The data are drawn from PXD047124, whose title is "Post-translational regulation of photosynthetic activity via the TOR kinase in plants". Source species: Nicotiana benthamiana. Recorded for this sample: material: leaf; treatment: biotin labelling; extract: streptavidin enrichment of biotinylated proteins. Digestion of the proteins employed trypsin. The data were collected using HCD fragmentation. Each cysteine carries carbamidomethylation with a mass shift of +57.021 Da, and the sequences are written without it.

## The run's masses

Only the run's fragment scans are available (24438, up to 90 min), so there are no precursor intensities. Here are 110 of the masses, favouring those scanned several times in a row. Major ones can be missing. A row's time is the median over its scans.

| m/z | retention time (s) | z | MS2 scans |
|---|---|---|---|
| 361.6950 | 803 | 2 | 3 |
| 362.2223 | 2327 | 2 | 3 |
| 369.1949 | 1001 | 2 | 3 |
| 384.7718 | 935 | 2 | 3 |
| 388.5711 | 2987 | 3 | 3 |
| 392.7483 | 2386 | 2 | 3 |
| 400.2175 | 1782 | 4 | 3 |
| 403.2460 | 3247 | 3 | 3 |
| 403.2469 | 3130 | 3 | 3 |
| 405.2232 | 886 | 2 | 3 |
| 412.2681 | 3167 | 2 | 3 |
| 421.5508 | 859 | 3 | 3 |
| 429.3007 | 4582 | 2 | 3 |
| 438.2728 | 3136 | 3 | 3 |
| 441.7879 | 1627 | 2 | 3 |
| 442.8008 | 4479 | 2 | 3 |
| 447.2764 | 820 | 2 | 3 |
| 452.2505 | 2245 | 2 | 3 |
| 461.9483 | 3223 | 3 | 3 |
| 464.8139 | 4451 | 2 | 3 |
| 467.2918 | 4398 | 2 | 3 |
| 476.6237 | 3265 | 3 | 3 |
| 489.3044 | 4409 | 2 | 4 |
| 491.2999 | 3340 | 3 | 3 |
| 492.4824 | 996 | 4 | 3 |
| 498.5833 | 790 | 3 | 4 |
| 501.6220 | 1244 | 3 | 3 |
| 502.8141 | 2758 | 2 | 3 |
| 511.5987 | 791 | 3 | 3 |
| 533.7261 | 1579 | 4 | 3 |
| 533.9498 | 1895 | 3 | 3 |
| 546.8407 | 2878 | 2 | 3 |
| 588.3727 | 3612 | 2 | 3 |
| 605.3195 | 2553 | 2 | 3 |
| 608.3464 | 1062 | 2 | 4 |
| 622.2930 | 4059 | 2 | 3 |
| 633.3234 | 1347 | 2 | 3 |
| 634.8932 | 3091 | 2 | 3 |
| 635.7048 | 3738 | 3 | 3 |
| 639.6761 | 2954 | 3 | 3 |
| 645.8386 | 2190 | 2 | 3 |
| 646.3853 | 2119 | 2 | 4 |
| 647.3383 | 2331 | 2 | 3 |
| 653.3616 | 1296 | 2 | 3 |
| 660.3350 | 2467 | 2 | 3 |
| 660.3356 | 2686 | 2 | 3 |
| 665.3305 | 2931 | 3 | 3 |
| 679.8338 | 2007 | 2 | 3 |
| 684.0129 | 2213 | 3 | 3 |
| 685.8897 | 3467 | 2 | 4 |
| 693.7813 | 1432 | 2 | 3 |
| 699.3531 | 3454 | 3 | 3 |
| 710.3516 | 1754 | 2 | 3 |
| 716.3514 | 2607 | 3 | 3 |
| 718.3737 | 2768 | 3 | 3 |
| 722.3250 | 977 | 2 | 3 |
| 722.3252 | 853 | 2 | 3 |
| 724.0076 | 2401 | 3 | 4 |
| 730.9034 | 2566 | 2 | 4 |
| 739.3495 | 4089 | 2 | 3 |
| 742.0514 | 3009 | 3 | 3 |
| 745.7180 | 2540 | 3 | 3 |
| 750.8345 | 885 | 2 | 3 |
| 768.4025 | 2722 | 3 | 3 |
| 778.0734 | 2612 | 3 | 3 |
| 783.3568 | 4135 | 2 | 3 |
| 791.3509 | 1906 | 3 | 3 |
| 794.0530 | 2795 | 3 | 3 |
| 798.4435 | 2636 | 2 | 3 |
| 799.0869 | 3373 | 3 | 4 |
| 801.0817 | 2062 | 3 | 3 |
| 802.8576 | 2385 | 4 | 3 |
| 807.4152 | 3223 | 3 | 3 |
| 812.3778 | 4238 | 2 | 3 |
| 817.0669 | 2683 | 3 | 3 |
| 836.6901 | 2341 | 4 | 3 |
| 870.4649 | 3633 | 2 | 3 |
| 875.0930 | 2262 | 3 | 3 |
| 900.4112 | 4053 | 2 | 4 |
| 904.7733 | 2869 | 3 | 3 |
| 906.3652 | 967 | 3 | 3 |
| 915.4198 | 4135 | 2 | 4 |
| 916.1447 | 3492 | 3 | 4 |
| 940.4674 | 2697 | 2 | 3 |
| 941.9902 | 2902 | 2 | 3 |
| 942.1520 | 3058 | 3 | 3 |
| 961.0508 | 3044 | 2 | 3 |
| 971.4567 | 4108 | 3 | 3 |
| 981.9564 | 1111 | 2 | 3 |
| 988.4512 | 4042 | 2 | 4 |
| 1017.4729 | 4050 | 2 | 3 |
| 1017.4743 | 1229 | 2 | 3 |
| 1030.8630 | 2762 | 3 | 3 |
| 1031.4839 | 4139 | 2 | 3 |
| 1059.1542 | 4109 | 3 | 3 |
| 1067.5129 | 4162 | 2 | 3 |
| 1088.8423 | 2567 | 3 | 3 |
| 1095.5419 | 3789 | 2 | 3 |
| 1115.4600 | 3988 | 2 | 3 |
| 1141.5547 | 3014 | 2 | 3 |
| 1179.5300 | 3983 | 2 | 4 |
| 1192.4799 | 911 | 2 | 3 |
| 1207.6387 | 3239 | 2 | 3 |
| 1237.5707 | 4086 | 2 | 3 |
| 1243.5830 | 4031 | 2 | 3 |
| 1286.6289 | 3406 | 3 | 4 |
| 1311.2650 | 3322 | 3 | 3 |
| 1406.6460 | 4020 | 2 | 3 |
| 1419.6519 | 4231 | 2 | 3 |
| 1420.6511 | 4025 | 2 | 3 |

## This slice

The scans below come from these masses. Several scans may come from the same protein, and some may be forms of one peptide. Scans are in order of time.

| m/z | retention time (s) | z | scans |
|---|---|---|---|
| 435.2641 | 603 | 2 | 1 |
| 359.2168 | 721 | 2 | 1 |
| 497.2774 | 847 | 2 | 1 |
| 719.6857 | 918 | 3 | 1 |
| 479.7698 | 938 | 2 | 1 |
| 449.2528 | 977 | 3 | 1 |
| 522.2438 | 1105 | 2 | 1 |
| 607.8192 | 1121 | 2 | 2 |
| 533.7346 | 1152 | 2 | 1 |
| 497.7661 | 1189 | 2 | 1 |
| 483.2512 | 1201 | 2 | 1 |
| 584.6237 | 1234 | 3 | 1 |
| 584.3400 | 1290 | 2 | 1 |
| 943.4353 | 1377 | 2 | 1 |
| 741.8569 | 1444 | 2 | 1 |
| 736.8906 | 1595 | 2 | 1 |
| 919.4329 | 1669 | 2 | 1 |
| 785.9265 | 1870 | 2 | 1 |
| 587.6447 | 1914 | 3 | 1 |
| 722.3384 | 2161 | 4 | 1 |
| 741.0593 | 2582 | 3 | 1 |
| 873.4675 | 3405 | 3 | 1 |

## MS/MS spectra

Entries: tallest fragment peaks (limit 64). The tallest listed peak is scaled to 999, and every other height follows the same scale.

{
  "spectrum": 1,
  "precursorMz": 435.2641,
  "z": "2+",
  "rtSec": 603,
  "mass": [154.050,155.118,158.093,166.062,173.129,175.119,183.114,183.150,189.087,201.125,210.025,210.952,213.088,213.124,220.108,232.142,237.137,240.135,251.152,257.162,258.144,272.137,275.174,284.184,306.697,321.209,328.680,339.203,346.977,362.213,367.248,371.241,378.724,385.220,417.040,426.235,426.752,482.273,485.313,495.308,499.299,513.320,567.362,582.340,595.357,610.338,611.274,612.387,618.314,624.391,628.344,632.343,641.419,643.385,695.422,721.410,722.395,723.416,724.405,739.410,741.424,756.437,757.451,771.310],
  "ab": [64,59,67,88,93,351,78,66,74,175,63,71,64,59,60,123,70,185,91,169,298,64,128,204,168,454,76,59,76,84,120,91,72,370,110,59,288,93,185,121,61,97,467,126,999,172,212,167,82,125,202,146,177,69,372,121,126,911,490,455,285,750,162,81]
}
Sequence: IDRPLQK (confidence 99%)
Protein: Endoplasmic reticulum-Golgi intermediate compartment protein 3-like (LOC104228375, A0A1U7WGQ1, Nicotiana sylvestris)
Assignments: 595.36 [b5], 723.42 [b6], 756.44 [y6], 567.36 [a5], 739.41 [y6-NH3], 321.21 [y5++], 695.42 [a6], 385.22 [b3], 258.14 [y2-NH3], 426.75 [parent-NH3++], 485.31 [y4], 641.42 [y5], 201.13 [a2], 257.16 [y2-H2O], 275.17 [y2], 624.39 [y5-NH3], 495.31 [internal-RPLQ], 367.25 [internal-RPL], 482.27 [b4], 362.21 [b6++], 378.72 [y6++], 272.14 [internal-DR], 339.20 [internal-PLQ]

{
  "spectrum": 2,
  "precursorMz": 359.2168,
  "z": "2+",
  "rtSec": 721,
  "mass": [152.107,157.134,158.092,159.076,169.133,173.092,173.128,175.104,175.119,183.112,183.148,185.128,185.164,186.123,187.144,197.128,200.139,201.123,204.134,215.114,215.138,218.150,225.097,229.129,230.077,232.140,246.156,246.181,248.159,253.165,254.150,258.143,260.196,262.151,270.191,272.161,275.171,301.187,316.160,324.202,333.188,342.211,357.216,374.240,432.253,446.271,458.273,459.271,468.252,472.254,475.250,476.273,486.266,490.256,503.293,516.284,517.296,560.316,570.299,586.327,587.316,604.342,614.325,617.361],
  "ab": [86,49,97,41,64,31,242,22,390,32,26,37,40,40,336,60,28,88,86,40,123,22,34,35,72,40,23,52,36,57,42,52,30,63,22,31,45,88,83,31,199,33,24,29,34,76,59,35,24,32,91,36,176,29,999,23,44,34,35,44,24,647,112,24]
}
Sequence: LTGITGR (confidence 90%)
Protein: Sedoheptulose-1,7-bisphosphatase, chloroplastic (LOC104226404, A0A1U7WHF7, Nicotiana sylvestris)
Assignments: 503.29 [y5], 604.34 [y6], 175.12 [y1], 187.14 [a2], 333.19 [y3], 486.27 [y5-NH3], 215.14 [b2], 158.09 [y1-NH3], 316.16 [y3-NH3], 446.27 [y4], 197.13 [b2-H2O], 586.33 [y6-H2O], 254.15 [b3-H2O], 159.08 [internal-TG], 215.11 [y2-NH3], 232.14 [y2], 272.16 [b3], 587.32 [y6-NH3]

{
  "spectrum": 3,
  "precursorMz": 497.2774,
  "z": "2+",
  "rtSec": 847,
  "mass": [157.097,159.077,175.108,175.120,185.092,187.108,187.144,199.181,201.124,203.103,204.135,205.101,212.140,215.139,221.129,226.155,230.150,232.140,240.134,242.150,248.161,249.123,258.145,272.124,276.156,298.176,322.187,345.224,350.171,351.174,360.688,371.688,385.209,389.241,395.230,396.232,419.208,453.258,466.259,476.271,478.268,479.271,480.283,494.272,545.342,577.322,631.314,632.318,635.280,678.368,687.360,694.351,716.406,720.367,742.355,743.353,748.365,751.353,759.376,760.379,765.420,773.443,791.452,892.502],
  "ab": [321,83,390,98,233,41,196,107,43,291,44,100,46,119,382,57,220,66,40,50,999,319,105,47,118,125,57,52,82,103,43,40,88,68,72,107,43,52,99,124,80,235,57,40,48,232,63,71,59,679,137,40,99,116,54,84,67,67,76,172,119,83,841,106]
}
Sequence: TTLTTSIEK (confidence 99%)
Protein: Thioredoxin-like (LOC104211516, A0A1U7V1P2, Nicotiana sylvestris)
Assignments: 791.45 [y7], 678.37 [y6], 175.11 [a2], 203.10 [b2], 185.09 [b2-H2O], 577.32 [y5], 298.18 [b3-H2O], 476.27 [y4], 276.16 [y2], 396.23 [y7++], 892.50 [y8], 258.15 [y2-H2O], 773.44 [y7-H2O], 389.24 [y3]

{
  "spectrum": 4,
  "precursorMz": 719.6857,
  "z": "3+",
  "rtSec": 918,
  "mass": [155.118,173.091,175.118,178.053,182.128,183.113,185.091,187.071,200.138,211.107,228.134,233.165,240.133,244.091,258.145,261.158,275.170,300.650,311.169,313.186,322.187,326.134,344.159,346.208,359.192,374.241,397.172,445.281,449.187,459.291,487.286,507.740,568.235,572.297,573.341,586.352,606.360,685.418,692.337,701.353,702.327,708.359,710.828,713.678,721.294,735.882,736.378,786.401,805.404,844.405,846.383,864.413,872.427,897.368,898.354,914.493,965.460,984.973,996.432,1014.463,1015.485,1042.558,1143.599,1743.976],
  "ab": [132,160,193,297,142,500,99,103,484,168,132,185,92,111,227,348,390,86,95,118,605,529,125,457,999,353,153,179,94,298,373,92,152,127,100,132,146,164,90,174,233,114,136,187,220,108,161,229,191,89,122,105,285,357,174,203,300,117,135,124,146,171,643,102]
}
Sequence: QVDAGDTGNGVTQNDVVKPDK (confidence 99%)
Protein: dolichyl-diphosphooligosaccharide--protein glycotransferase (LOC104225463, A0A1U7WMS4, Nicotiana sylvestris)
Assignments: 359.19 [y3], 1143.60 [y10], 326.13 [b3-NH3], 200.14 [a2], 487.29 [y4], 897.37 [b10-H2O], 965.46 [y19++], 872.43 [y17++], 786.40 [y15++], 258.15 [internal-GVT], 914.49 [y8], 713.68 [parent-H2O+++], 898.35 [b10-NH3], 1042.56 [y9], 211.11 [b2-NH3], 685.42 [y6], 736.38 [y14++ iso1], 397.17 [b4-NH3], 568.24 [b6-H2O], 996.43 [b11-H2O], 228.13 [b2], 586.35 [y5], 572.30 [y10++], 1014.46 [b11], 244.09 [internal-DAG], 735.88 [y14++], 187.07 [internal-DA], 240.13 [internal-GVT-H2O]

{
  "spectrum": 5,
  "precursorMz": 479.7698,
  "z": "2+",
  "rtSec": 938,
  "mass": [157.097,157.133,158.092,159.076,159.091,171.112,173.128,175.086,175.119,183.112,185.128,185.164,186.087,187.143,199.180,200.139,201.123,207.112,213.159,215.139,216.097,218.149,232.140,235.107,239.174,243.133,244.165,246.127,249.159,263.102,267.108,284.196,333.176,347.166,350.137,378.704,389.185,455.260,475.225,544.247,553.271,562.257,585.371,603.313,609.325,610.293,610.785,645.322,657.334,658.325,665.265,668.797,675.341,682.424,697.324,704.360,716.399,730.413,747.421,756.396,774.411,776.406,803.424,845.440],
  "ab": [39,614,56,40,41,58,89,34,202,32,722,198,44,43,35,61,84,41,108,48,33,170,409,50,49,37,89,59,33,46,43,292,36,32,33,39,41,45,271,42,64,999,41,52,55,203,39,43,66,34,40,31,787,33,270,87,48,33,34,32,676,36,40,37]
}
Sequence: AIVLSGADGR (confidence 99%)
Protein: Peroxisomal fatty acid beta-oxidation multifunctional protein AIM1-like (LOC104235287, A0A1U7XCC7, Nicotiana sylvestris)
Assignments: 562.26 [y6], 675.34 [y7], 185.13 [b2], 774.41 [y8], 157.13 [a2], 232.14 [y2], 284.20 [b3], 475.23 [y5], 175.12 [y1], 185.16 [internal-IV-CO], 213.16 [internal-IV], 173.13 [internal-LS-CO], 201.12 [internal-LS], 657.33 [y7-H2O], 158.09 [y1-NH3], 544.25 [y6-H2O], 378.70 [y8-H2O++], 216.10 [internal-SGA], 183.11 [internal-LS-H2O], 347.17 [y3], 756.40 [y8-H2O]

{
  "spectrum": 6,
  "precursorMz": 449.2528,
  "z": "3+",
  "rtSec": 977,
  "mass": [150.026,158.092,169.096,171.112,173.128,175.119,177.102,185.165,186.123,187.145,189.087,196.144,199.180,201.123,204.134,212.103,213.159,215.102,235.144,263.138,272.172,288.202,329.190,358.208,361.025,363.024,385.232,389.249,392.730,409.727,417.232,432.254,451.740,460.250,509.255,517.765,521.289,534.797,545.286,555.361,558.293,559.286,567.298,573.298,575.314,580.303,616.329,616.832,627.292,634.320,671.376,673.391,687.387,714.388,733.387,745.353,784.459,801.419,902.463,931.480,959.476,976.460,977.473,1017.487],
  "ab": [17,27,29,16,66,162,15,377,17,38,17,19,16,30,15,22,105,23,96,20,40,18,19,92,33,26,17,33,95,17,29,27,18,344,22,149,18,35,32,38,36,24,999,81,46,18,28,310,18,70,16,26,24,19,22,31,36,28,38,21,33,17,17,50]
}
Sequence: LVVDTSRGETLR (confidence 99%)
Protein: Endoplasmic reticulum-Golgi intermediate compartment protein 3-like (LOC104228375, A0A1U7WGQ1, Nicotiana sylvestris)
Assignments: 567.30 [y10++], 185.17 [a2], 460.25 [y8++], 616.83 [y11++], 175.12 [y1], 517.77 [y9++], 213.16 [b2], 1017.49 [y9-NH3], 575.31 [y5], 902.46 [y8-NH3], 558.29 [y5-NH3], 389.25 [y3], 801.42 [y7-NH3], 158.09 [y1-NH3], 215.10 [internal-VD], 509.26 [y9-NH3++], 714.39 [y6-NH3], 288.20 [y2], 451.74 [y8-NH3++], 186.12 [y3-H2O++], 189.09 [internal-TS], 409.73 [y7++]

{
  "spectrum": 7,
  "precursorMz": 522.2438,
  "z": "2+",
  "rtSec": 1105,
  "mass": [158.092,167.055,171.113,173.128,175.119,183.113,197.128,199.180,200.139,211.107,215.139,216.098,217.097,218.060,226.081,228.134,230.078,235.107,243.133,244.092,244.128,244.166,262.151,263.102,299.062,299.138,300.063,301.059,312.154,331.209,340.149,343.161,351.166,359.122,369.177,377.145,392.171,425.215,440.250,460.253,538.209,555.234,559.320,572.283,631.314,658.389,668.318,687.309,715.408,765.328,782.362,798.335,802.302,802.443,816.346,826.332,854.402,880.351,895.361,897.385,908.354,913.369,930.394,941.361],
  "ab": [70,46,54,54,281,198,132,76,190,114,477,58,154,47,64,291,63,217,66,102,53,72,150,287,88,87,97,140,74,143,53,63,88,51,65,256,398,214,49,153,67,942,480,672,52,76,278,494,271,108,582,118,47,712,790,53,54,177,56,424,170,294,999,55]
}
Sequence: INEDFYSR (confidence 99%)
Protein: Endoplasmic reticulum-Golgi intermediate compartment protein 3-like (LOC104228375, A0A1U7WGQ1, Nicotiana sylvestris)
Assignments: 930.39 [y7], 816.35 [y6], 572.28 [y4], 687.31 [y5], 913.37 [y7-NH3], 228.13 [b2], 175.12 [y1], 425.22 [y3], 200.14 [a2], 262.15 [y2], 798.34 [y6-H2O], 211.11 [b2-NH3], 158.09 [y1-NH3], 340.15 [b3-NH3], 359.12 [internal-NED]

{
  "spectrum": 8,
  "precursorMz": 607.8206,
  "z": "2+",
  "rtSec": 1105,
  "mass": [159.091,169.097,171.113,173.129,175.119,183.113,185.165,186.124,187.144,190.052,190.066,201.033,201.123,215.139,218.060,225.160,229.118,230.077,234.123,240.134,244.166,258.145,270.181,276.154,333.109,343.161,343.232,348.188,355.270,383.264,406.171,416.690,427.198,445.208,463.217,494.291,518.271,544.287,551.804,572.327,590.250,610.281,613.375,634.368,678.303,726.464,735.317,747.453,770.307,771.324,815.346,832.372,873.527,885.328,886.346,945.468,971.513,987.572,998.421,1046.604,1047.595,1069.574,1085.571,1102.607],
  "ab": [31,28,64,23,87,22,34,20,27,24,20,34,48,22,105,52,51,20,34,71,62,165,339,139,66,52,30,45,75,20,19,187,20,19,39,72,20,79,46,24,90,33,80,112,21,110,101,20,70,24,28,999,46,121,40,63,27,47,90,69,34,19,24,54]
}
Sequence: LGVIPGCGGTQR (confidence 99%)
Protein: Peroxisomal fatty acid beta-oxidation multifunctional protein AIM1-like (LOC104235287, A0A1U7XCC7, Nicotiana sylvestris)
Assignments: 832.37 [y8], 270.18 [b3], 416.69 [y8++], 218.06 [internal-GC], 735.32 [y7], 175.12 [y1], 355.27 [a4], 171.11 [b2], 945.47 [y9], 815.35 [y8-NH3], 678.30 [y6], 518.27 [y5], 190.07 [internal-GC-CO], 383.26 [b4]
Looks chimeric with: LDNFINRPVK (2+, m/z 608.35): 229.12 [b2], 343.16 [b3], 343.23 [y3], 613.38 [y5], 726.46 [y6], 873.53 [y7], 987.57 [y8], 1069.57 [b9], 1102.61 [y9]

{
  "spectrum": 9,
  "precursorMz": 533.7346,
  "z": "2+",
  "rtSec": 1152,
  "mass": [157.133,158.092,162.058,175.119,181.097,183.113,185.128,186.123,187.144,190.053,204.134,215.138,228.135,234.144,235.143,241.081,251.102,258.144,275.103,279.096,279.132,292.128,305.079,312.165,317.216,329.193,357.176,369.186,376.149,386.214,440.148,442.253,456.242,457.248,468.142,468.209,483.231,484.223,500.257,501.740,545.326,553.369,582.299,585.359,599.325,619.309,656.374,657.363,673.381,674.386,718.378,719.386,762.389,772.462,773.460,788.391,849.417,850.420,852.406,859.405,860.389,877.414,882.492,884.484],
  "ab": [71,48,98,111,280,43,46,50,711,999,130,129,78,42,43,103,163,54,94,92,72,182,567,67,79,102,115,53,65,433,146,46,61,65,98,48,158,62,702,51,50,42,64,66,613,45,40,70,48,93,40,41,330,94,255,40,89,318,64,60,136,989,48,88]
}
Sequence: (+42.01)-M(+15.99)DYVNGPGR (confidence 99%)
Protein: alanine--glyoxylate transaminase (LOC104225772, A0A1U7WMP7, Nicotiana sylvestris)
Assignments: 190.05 [b1], 877.41 [y8], 500.26 [y5], 599.33 [y6], 305.08 [b2], 386.21 [y4], 762.39 [y7], 251.10 [internal-DY-CO], 483.23 [y5-NH3], 440.15 [a3], 860.39 [y8-NH3], 175.12 [y1], 241.08 [b2-CH4SO], 329.19 [y3], 162.06 [a1], 468.14 [b3], 279.10 [internal-DY], 312.17 [y3-NH3], 582.30 [y6-NH3], 859.41 [y8-H2O], 369.19 [y4-NH3], 158.09 [y1-NH3]

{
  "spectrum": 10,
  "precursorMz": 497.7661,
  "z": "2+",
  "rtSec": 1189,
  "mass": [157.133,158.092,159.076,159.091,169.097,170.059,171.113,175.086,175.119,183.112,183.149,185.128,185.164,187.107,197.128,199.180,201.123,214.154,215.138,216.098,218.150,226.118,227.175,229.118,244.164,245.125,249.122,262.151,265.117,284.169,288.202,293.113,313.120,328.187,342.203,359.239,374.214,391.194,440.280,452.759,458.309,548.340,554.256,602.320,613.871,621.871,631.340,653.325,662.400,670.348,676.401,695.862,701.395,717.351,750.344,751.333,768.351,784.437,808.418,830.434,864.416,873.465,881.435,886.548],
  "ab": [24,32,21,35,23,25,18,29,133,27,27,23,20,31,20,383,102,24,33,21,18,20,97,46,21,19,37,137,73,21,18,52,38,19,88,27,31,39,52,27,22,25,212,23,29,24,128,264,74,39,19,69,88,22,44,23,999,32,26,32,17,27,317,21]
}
Sequence: ILDVYESR (confidence 99%)
Protein: glutathione transferase (LOC104236926, A0A1U7XQS6, Nicotiana sylvestris)
Assignments: 768.35 [y6], 199.18 [a2], 881.44 [y7], 653.33 [y5], 554.26 [y4], 262.15 [y2], 175.12 [y1], 201.12 [internal-LD-CO], 227.18 [b2], 342.20 [b3], 265.12 [internal-YE-CO], 293.11 [internal-YE], 229.12 [internal-LD], 750.34 [y6-H2O], 391.19 [y3], 158.09 [y1-NH3], 245.13 [y2-NH3], 328.19 [internal-LDV], 864.42 [y7-NH3]

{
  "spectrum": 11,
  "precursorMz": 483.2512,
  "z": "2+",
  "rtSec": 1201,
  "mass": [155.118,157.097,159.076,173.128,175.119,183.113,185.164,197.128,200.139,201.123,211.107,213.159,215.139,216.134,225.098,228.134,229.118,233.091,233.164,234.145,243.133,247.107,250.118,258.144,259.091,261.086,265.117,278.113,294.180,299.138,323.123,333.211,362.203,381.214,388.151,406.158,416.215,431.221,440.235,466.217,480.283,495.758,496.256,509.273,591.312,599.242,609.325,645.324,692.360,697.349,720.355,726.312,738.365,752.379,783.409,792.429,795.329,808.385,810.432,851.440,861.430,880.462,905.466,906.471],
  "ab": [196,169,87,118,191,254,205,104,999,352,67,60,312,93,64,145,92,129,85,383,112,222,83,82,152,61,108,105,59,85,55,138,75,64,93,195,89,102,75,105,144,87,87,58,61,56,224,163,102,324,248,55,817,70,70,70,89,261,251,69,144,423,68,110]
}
Sequence: NIEEFVSK (confidence 99%)
Protein: Glycosyltransferase (LOC104231869, A0A1U7X8H1, Nicotiana sylvestris)
Assignments: 200.14 [a2], 738.37 [y6], 234.15 [y2], 720.36 [y6-H2O], 609.33 [y5], 406.16 [internal-EEF], 228.13 [b2], 480.28 [y4], 333.21 [y3], 216.13 [y2-H2O], 388.15 [internal-EEF-H2O], 851.44 [y7], 211.11 [b2-NH3], 591.31 [y5-H2O]

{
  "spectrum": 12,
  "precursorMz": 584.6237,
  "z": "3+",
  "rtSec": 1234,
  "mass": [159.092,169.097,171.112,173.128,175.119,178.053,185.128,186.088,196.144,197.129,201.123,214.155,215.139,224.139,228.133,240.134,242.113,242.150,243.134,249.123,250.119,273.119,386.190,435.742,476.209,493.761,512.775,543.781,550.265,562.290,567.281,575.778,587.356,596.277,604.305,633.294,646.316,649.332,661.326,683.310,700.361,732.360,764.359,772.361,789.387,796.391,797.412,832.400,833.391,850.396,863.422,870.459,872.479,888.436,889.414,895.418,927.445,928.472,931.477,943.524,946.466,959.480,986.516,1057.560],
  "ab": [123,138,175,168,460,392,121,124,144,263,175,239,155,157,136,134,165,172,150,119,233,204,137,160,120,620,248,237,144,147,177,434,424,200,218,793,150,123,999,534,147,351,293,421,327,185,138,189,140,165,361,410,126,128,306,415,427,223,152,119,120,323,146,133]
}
Sequence: FTSQEVSALQGGGNASAK (confidence 90%)
Protein: Probable ADP-ribosylation factor GTPase-activating protein AGD14 isoform X1 (LOC104226009, A0A1U7WNF1, Nicotiana sylvestris)
Assignments: 661.33 [y8], 772.36 [y9-NH3], 789.39 [y9], 604.31 [y7], 201.12 [y2-NH3], 850.40 [b8], 386.19 [y9-H2O++], 249.12 [b2]

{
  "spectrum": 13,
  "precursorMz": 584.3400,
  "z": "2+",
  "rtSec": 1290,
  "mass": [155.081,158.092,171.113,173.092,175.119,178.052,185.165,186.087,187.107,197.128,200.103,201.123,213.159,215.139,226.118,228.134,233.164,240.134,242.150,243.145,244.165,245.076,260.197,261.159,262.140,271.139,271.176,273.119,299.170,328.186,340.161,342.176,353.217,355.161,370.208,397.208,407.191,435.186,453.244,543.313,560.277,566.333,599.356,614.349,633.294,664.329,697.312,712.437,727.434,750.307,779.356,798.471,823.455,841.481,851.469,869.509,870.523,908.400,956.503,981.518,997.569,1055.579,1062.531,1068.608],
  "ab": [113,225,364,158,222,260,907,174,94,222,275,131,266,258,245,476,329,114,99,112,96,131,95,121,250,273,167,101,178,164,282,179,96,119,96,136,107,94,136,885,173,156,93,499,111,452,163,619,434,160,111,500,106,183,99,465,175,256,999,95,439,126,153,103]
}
Sequence: VAGAAALAPAIDK (confidence 99%)
Protein: Uncharacterized protein LOC104236446 (LOC104236446, A0A1U7XG84, Nicotiana sylvestris)
Assignments: 543.31 [y5], 798.47 [y8], 614.35 [y6], 228.13 [b3], 869.51 [y9], 997.57 [y11], 727.43 [y7], 171.11 [b2], 200.10 [internal-AGA], 271.14 [internal-AGAA], 262.14 [y2], 299.17 [b4], 271.18 [a4], 397.21 [internal-PAID], 240.13 [internal-APA], 1068.61 [y12], 353.22 [internal-ALAP], 370.21 [b5]

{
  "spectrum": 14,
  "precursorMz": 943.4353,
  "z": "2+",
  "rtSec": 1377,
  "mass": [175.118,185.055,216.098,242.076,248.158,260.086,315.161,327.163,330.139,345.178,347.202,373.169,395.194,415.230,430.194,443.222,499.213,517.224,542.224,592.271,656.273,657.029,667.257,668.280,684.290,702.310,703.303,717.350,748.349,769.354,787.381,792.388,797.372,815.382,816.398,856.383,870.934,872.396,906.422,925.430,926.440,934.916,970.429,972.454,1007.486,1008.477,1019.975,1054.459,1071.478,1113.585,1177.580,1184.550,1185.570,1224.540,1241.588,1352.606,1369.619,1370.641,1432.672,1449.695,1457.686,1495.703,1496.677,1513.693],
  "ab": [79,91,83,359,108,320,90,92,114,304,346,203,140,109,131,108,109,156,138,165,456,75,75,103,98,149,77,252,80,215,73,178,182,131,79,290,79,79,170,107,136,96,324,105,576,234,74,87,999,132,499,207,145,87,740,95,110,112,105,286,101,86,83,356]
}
Sequence: DSGIGSQGITNSINM(+15.99)M(+15.99)TK (confidence 99%)
Protein: NADP-dependent glyceraldehyde-3-phosphate dehydrogenase (LOC104246220, A0A1U7Y831, Nicotiana sylvestris)
Assignments: 1071.48 [y9], 1241.59 [y11], 1177.58 [y11-CH4SO], 656.27 [y5], 242.08 [b3-H2O], 1513.69 [y14], 970.43 [y8], 260.09 [b3], 345.18 [a4], 856.38 [y7], 1449.70 [y14-CH4SO], 769.35 [y6], 1184.55 [y10], 373.17 [b4], 797.37 [b9-H2O], 792.39 [y7-CH4SO], 592.27 [y5-CH4SO], 517.22 [b6], 702.31 [b8], 395.19 [y3], 542.22 [y4], 430.19 [b5], 815.38 [b9], 330.14 [internal-GSQG], 1369.62 [y12], 499.21 [b6-H2O], 248.16 [y2], 684.29 [b8-H2O], 934.92 [parent-NH3++], 1352.61 [y12-NH3], 185.06 [b2-H2O], 1224.54 [y11-NH3], 1054.46 [y9-NH3], 1495.70 [y14-H2O], 216.10 [internal-SQ], 1496.68 [y14-NH3], 748.35 [y14-H2O++]

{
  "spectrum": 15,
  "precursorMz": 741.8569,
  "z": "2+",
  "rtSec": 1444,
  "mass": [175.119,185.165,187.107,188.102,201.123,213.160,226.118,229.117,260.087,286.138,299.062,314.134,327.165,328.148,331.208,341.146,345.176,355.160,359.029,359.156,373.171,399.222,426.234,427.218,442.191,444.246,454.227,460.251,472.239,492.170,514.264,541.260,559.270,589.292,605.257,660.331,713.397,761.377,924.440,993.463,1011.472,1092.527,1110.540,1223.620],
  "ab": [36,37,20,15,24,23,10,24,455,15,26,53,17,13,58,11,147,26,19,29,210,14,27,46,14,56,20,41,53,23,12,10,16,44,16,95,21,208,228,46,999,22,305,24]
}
Sequence: SGDLVSYTAEEGVR (confidence 99%)
Protein: NADP-dependent glyceraldehyde-3-phosphate dehydrogenase (LOC104246220, A0A1U7Y831, Nicotiana sylvestris)
Assignments: 1011.47 [y9], 260.09 [b3], 1110.54 [y10], 924.44 [y8], 373.17 [b4], 761.38 [y7], 345.18 [a4], 660.33 [y6], 331.21 [y3], 444.25 [a5], 472.24 [b5], 993.46 [y9-H2O], 589.29 [y5], 460.25 [y4], 185.17 [internal-LV-CO], 175.12 [y1], 355.16 [b4-H2O], 229.12 [internal-DL], 1223.62 [y11], 201.12 [internal-DL-CO], 213.16 [internal-LV], 1092.53 [y10-H2O], 187.11 [internal-VS], 454.23 [b5-H2O], 559.27 [b6], 286.14 [internal-GDL], 541.26 [b6-H2O]

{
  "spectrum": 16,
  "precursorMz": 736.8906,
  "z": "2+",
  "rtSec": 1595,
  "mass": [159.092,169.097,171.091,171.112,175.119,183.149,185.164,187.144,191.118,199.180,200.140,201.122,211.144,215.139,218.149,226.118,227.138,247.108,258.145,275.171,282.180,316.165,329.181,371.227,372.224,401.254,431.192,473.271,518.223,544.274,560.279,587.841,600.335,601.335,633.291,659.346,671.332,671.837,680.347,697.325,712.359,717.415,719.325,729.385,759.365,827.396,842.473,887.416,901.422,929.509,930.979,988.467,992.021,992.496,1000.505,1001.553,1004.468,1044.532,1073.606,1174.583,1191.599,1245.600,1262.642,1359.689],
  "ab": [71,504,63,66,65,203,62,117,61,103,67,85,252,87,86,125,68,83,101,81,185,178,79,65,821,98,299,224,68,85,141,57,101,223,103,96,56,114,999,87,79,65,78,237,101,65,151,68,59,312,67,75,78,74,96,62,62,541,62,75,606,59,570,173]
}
Sequence: no reliable match

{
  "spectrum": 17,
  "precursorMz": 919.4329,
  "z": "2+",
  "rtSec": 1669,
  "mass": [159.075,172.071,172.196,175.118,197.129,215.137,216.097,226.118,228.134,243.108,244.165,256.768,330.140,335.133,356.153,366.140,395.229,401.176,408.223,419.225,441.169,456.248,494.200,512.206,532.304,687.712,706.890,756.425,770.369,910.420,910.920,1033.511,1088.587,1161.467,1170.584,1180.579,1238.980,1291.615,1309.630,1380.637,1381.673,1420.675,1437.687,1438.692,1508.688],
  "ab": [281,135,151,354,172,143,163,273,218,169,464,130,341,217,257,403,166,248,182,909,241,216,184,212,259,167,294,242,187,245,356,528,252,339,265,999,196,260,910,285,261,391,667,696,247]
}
Sequence: TGGNAGAEFDGTDLIGNTK (confidence 99%)
Protein: SEC1 family transport protein SLY1-like (LOC104243445, A0A1U7Y1C0, Nicotiana sylvestris)
Assignments: 1180.58 [y11], 1309.63 [y12], 419.23 [y4], 1438.69 [y14 iso1], 1437.69 [y14], 1033.51 [y10], 910.92 [parent-NH3++], 330.14 [b4], 159.08 [b2], 1291.62 [y12-H2O], 532.30 [y5], 401.18 [b5], 910.42 [parent-H2O++], 441.17 [b6-NH3], 512.21 [b7-NH3], 243.11 [internal-GNA], 216.10 [b3], 172.07 [internal-GN]

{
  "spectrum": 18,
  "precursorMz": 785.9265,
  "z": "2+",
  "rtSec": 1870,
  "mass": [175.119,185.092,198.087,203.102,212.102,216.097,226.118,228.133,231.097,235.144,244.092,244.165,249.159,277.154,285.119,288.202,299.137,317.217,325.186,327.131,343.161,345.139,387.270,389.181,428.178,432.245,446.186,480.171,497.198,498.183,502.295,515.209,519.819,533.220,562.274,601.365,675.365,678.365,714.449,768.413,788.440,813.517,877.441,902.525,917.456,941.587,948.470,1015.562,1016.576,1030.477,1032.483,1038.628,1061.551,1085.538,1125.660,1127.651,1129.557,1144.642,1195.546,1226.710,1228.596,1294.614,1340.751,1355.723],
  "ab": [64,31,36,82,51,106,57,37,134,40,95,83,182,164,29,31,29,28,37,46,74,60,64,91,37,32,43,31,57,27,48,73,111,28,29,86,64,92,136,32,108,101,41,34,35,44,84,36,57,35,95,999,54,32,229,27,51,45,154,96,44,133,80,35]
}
Sequence: TENTSPQVIVDVIR (confidence 99%)
Protein: Peroxisomal fatty acid beta-oxidation multifunctional protein AIM1-like (LOC104235287, A0A1U7XCC7, Nicotiana sylvestris)
Assignments: 1038.63 [y9], 1125.66 [y10], 714.45 [y6], 231.10 [b2], 519.82 [y9++], 216.10 [internal-NT], 813.52 [y7], 1226.71 [y11], 244.09 [internal-EN], 601.37 [y5], 203.10 [a2], 1340.75 [y12], 515.21 [b5-H2O], 387.27 [y3], 175.12 [y1], 345.14 [b3], 226.12 [internal-PQ], 502.30 [y4], 327.13 [b3-H2O], 446.19 [b4], 228.13 [internal-QV], 428.18 [b4-H2O], 325.19 [internal-PQV], 198.09 [internal-NT-H2O], 185.09 [internal-SP], 288.20 [y2], 533.22 [b5]

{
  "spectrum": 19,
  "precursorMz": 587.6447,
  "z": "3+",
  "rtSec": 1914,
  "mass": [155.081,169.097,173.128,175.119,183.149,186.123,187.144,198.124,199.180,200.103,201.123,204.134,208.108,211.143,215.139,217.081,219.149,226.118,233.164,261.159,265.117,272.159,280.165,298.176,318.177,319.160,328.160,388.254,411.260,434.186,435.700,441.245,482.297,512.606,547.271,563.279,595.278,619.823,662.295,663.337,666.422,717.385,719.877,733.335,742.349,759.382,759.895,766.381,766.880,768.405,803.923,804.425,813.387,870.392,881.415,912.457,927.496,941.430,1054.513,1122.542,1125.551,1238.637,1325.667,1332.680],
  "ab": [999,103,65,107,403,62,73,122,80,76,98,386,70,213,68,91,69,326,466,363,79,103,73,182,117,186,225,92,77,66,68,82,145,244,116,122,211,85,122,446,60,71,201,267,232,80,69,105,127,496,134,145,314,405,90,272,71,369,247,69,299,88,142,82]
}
Sequence: GPAPLSLALAHADIDDGK (confidence 99%)
Protein: Cytochrome b6-f complex iron-sulfur subunit 1, chloroplastic (petC1, P30361, Nicotiana tabacum) (or a close relative)
Assignments: 155.08 [b2], 768.41 [y15++], 663.34 [y13++], 870.39 [y8], 183.15 [internal-PL-CO], 204.13 [y2], 941.43 [y9], 226.12 [b3], 1125.55 [y11], 733.34 [y7], 1054.51 [y10], 512.61 [y15+++], 211.14 [internal-PL], 719.88 [y14++], 319.16 [y3], 298.18 [internal-PLS], 804.43 [y16++ iso1], 482.30 [internal-PLSLA], 1325.67 [y13], 803.92 [y16++], 563.28 [y11++], 662.30 [y6], 198.12 [a3], 547.27 [y5], 169.10 [internal-PA], 272.16 [internal-SLA], 201.12 [internal-LS], 1238.64 [y12], 619.82 [y12++], 411.26 [internal-PLSL], 280.17 [internal-PLS-H2O], 208.11 [b3-H2O], 759.90 [y15-NH3++], 435.70 [y8++], 434.19 [y4], 173.13 [internal-LS-CO], 186.12 [y2-H2O]

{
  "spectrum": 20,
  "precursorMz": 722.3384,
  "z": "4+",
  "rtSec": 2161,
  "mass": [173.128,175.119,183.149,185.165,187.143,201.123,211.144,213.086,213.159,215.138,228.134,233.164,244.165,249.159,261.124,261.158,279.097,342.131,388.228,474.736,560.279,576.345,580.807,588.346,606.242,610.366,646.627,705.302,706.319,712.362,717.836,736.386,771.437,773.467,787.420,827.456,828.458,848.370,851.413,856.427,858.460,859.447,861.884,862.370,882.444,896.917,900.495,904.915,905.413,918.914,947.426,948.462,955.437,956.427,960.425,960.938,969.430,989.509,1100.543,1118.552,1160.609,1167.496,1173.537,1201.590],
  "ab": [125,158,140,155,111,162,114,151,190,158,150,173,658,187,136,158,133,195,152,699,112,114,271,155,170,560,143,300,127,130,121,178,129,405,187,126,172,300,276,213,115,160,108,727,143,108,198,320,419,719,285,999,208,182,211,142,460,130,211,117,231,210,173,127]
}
Sequence: no peptide assigned

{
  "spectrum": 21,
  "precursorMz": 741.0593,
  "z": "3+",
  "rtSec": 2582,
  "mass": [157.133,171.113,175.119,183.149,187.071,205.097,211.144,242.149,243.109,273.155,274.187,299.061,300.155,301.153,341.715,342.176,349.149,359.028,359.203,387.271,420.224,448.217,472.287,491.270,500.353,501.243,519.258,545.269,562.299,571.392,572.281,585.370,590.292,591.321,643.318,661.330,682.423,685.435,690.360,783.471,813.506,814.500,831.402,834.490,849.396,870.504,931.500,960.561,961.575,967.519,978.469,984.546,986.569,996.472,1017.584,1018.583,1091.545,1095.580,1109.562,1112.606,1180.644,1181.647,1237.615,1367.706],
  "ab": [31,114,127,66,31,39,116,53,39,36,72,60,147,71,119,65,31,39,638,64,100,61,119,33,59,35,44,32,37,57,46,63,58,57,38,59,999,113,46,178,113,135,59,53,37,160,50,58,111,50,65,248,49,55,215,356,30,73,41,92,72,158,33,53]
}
Sequence: FGSGVAAASTFLQNSTPLIPSR (confidence 99%)
Protein: alanine--glyoxylate transaminase (LOC104225772, A0A1U7WMP7, Nicotiana sylvestris)
Assignments: 682.42 [y6], 359.20 [y3], 984.55 [y9], 783.47 [y7], 870.50 [y8], 175.12 [y1], 472.29 [y4], 341.72 [y6++], 211.14 [internal-PL], 420.22 [a5], 1112.61 [y10], 1095.58 [y10-NH3], 183.15 [internal-PL-CO], 342.18 [y3-NH3], 978.47 [b11-H2O], 585.37 [y5], 448.22 [b5], 661.33 [b8], 831.40 [b10-H2O], 590.29 [b7], 996.47 [b11], 242.15 [internal-LQ], 967.52 [y9-NH3], 572.28 [b7-H2O], 519.26 [b6], 1109.56 [b12], 243.11 [internal-QN], 205.10 [b2], 643.32 [b8-H2O], 562.30 [a7], 501.24 [b6-H2O], 1237.62 [b13], 349.15 [b4], 1091.55 [b12-H2O]
Looks chimeric with: LGEYGFQNALIVR (2+, m/z 740.40): 171.11 [b2], 274.19 [y2], 300.16 [b3], 387.27 [y3], 500.35 [y4], 571.39 [y5], 685.44 [y6], 960.56 [y8], 1017.58 [y9], 1180.64 [y10]

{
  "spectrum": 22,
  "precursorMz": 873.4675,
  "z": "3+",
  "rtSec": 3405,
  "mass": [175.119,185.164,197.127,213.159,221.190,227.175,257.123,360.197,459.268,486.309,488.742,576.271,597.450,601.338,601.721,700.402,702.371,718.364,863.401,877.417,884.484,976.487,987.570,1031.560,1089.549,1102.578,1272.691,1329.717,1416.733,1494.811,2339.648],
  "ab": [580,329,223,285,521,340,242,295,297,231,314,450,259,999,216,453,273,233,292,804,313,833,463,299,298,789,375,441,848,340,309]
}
Sequence: LM(+15.99)TDVPFGVLLSGGLDSSLVAAVANR (confidence 99%)
Protein: Asparagine synthetase [glutamine-hydrolyzing] (LOC104211620, A0A1U7VB05, Nicotiana sylvestris)
Assignments: 601.34 [y6], 1416.73 [y15], 976.49 [b9], 877.42 [b8], 1102.58 [y11], 175.12 [y1], 987.57 [y10], 700.40 [y7], 576.27 [b5], 1329.72 [y14], 1272.69 [y13], 227.18 [internal-LL], 185.16 [internal-VL-CO], 1089.55 [b10], 459.27 [y4], 360.20 [y3], 213.16 [internal-VL], 197.13 [b2-CH4SO]

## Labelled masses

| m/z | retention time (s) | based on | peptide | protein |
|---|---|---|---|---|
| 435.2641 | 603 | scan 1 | IDRPLQK | Endoplasmic reticulum-Golgi intermediate compartment protein 3-like (A0A1U7WGQ1) |
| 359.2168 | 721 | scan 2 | LTGITGR | Sedoheptulose-1,7-bisphosphatase, chloroplastic (A0A1U7WHF7) |
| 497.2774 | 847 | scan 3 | TTLTTSIEK | Thioredoxin-like (A0A1U7V1P2) |
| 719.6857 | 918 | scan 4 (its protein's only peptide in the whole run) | QVDAGDTGNGVTQNDVVKPDK | dolichyl-diphosphooligosaccharide--protein glycotransferase (A0A1U7WMS4) (rests on one peptide) |
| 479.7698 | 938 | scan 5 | AIVLSGADGR | Peroxisomal fatty acid beta-oxidation multifunctional protein AIM1-like (A0A1U7XCC7) |
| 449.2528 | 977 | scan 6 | LVVDTSRGETLR | Endoplasmic reticulum-Golgi intermediate compartment protein 3-like (A0A1U7WGQ1) |
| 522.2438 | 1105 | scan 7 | INEDFYSR | Endoplasmic reticulum-Golgi intermediate compartment protein 3-like (A0A1U7WGQ1) |
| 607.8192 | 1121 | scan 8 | LGVIPGCGGTQR | Peroxisomal fatty acid beta-oxidation multifunctional protein AIM1-like (A0A1U7XCC7) |
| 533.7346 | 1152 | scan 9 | (+42.01)-M(+15.99)DYVNGPGR | alanine--glyoxylate transaminase (A0A1U7WMP7) |
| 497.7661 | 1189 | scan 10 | ILDVYESR | glutathione transferase (A0A1U7XQS6) |
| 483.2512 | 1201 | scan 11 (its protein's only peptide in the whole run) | NIEEFVSK | Glycosyltransferase (A0A1U7X8H1) (rests on one peptide) |
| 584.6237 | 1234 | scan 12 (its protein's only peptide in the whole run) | FTSQEVSALQGGGNASAK | Probable ADP-ribosylation factor GTPase-activating protein AGD14 isoform X1 (A0A1U7WNF1) (rests on one peptide) |
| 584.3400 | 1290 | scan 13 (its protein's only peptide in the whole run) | VAGAAALAPAIDK | Uncharacterized protein LOC104236446 (A0A1U7XG84) (rests on one peptide) |
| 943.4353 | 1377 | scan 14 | DSGIGSQGITNSINM(+15.99)M(+15.99)TK | NADP-dependent glyceraldehyde-3-phosphate dehydrogenase (A0A1U7Y831) |
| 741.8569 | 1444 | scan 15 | SGDLVSYTAEEGVR | NADP-dependent glyceraldehyde-3-phosphate dehydrogenase (A0A1U7Y831) |
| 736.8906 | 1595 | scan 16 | no label | - |
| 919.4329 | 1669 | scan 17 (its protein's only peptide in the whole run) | TGGNAGAEFDGTDLIGNTK | SEC1 family transport protein SLY1-like (A0A1U7Y1C0) (rests on one peptide) |
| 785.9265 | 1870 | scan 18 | TENTSPQVIVDVIR | Peroxisomal fatty acid beta-oxidation multifunctional protein AIM1-like (A0A1U7XCC7) |
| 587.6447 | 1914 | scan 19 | GPAPLSLALAHADIDDGK | petC1 (or a close relative) |
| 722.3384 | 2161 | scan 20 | no label | - |
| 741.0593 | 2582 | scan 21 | FGSGVAAASTFLQNSTPLIPSR | alanine--glyoxylate transaminase (A0A1U7WMP7) |
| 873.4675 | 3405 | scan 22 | LM(+15.99)TDVPFGVLLSGGLDSSLVAAVANR | Asparagine synthetase [glutamine-hydrolyzing] (A0A1U7VB05) |

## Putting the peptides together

- Scans 1, 6 and 7: 3 peptides of Endoplasmic reticulum-Golgi intermediate compartment protein 3-like (LOC104228375, A0A1U7WGQ1, Nicotiana sylvestris). These scans cover residues 17-24, 59-70 and 128-134 of its 386 residues.
- Scans 5, 8 and 18: 3 peptides of Peroxisomal fatty acid beta-oxidation multifunctional protein AIM1-like (LOC104235287, A0A1U7XCC7, Nicotiana sylvestris). These scans cover residues 52-61, 139-150 and 457-470 of its 710 residues.
- Scans 9 and 21: 2 peptides of alanine--glyoxylate transaminase (LOC104225772, A0A1U7WMP7, Nicotiana sylvestris). These scans cover residues 1-9 and 379-400 of its 401 residues.
- Scans 14 and 15: 2 peptides of NADP-dependent glyceraldehyde-3-phosphate dehydrogenase (LOC104246220, A0A1U7Y831, Nicotiana sylvestris). These scans cover residues 117-130 and 463-480 of its 496 residues.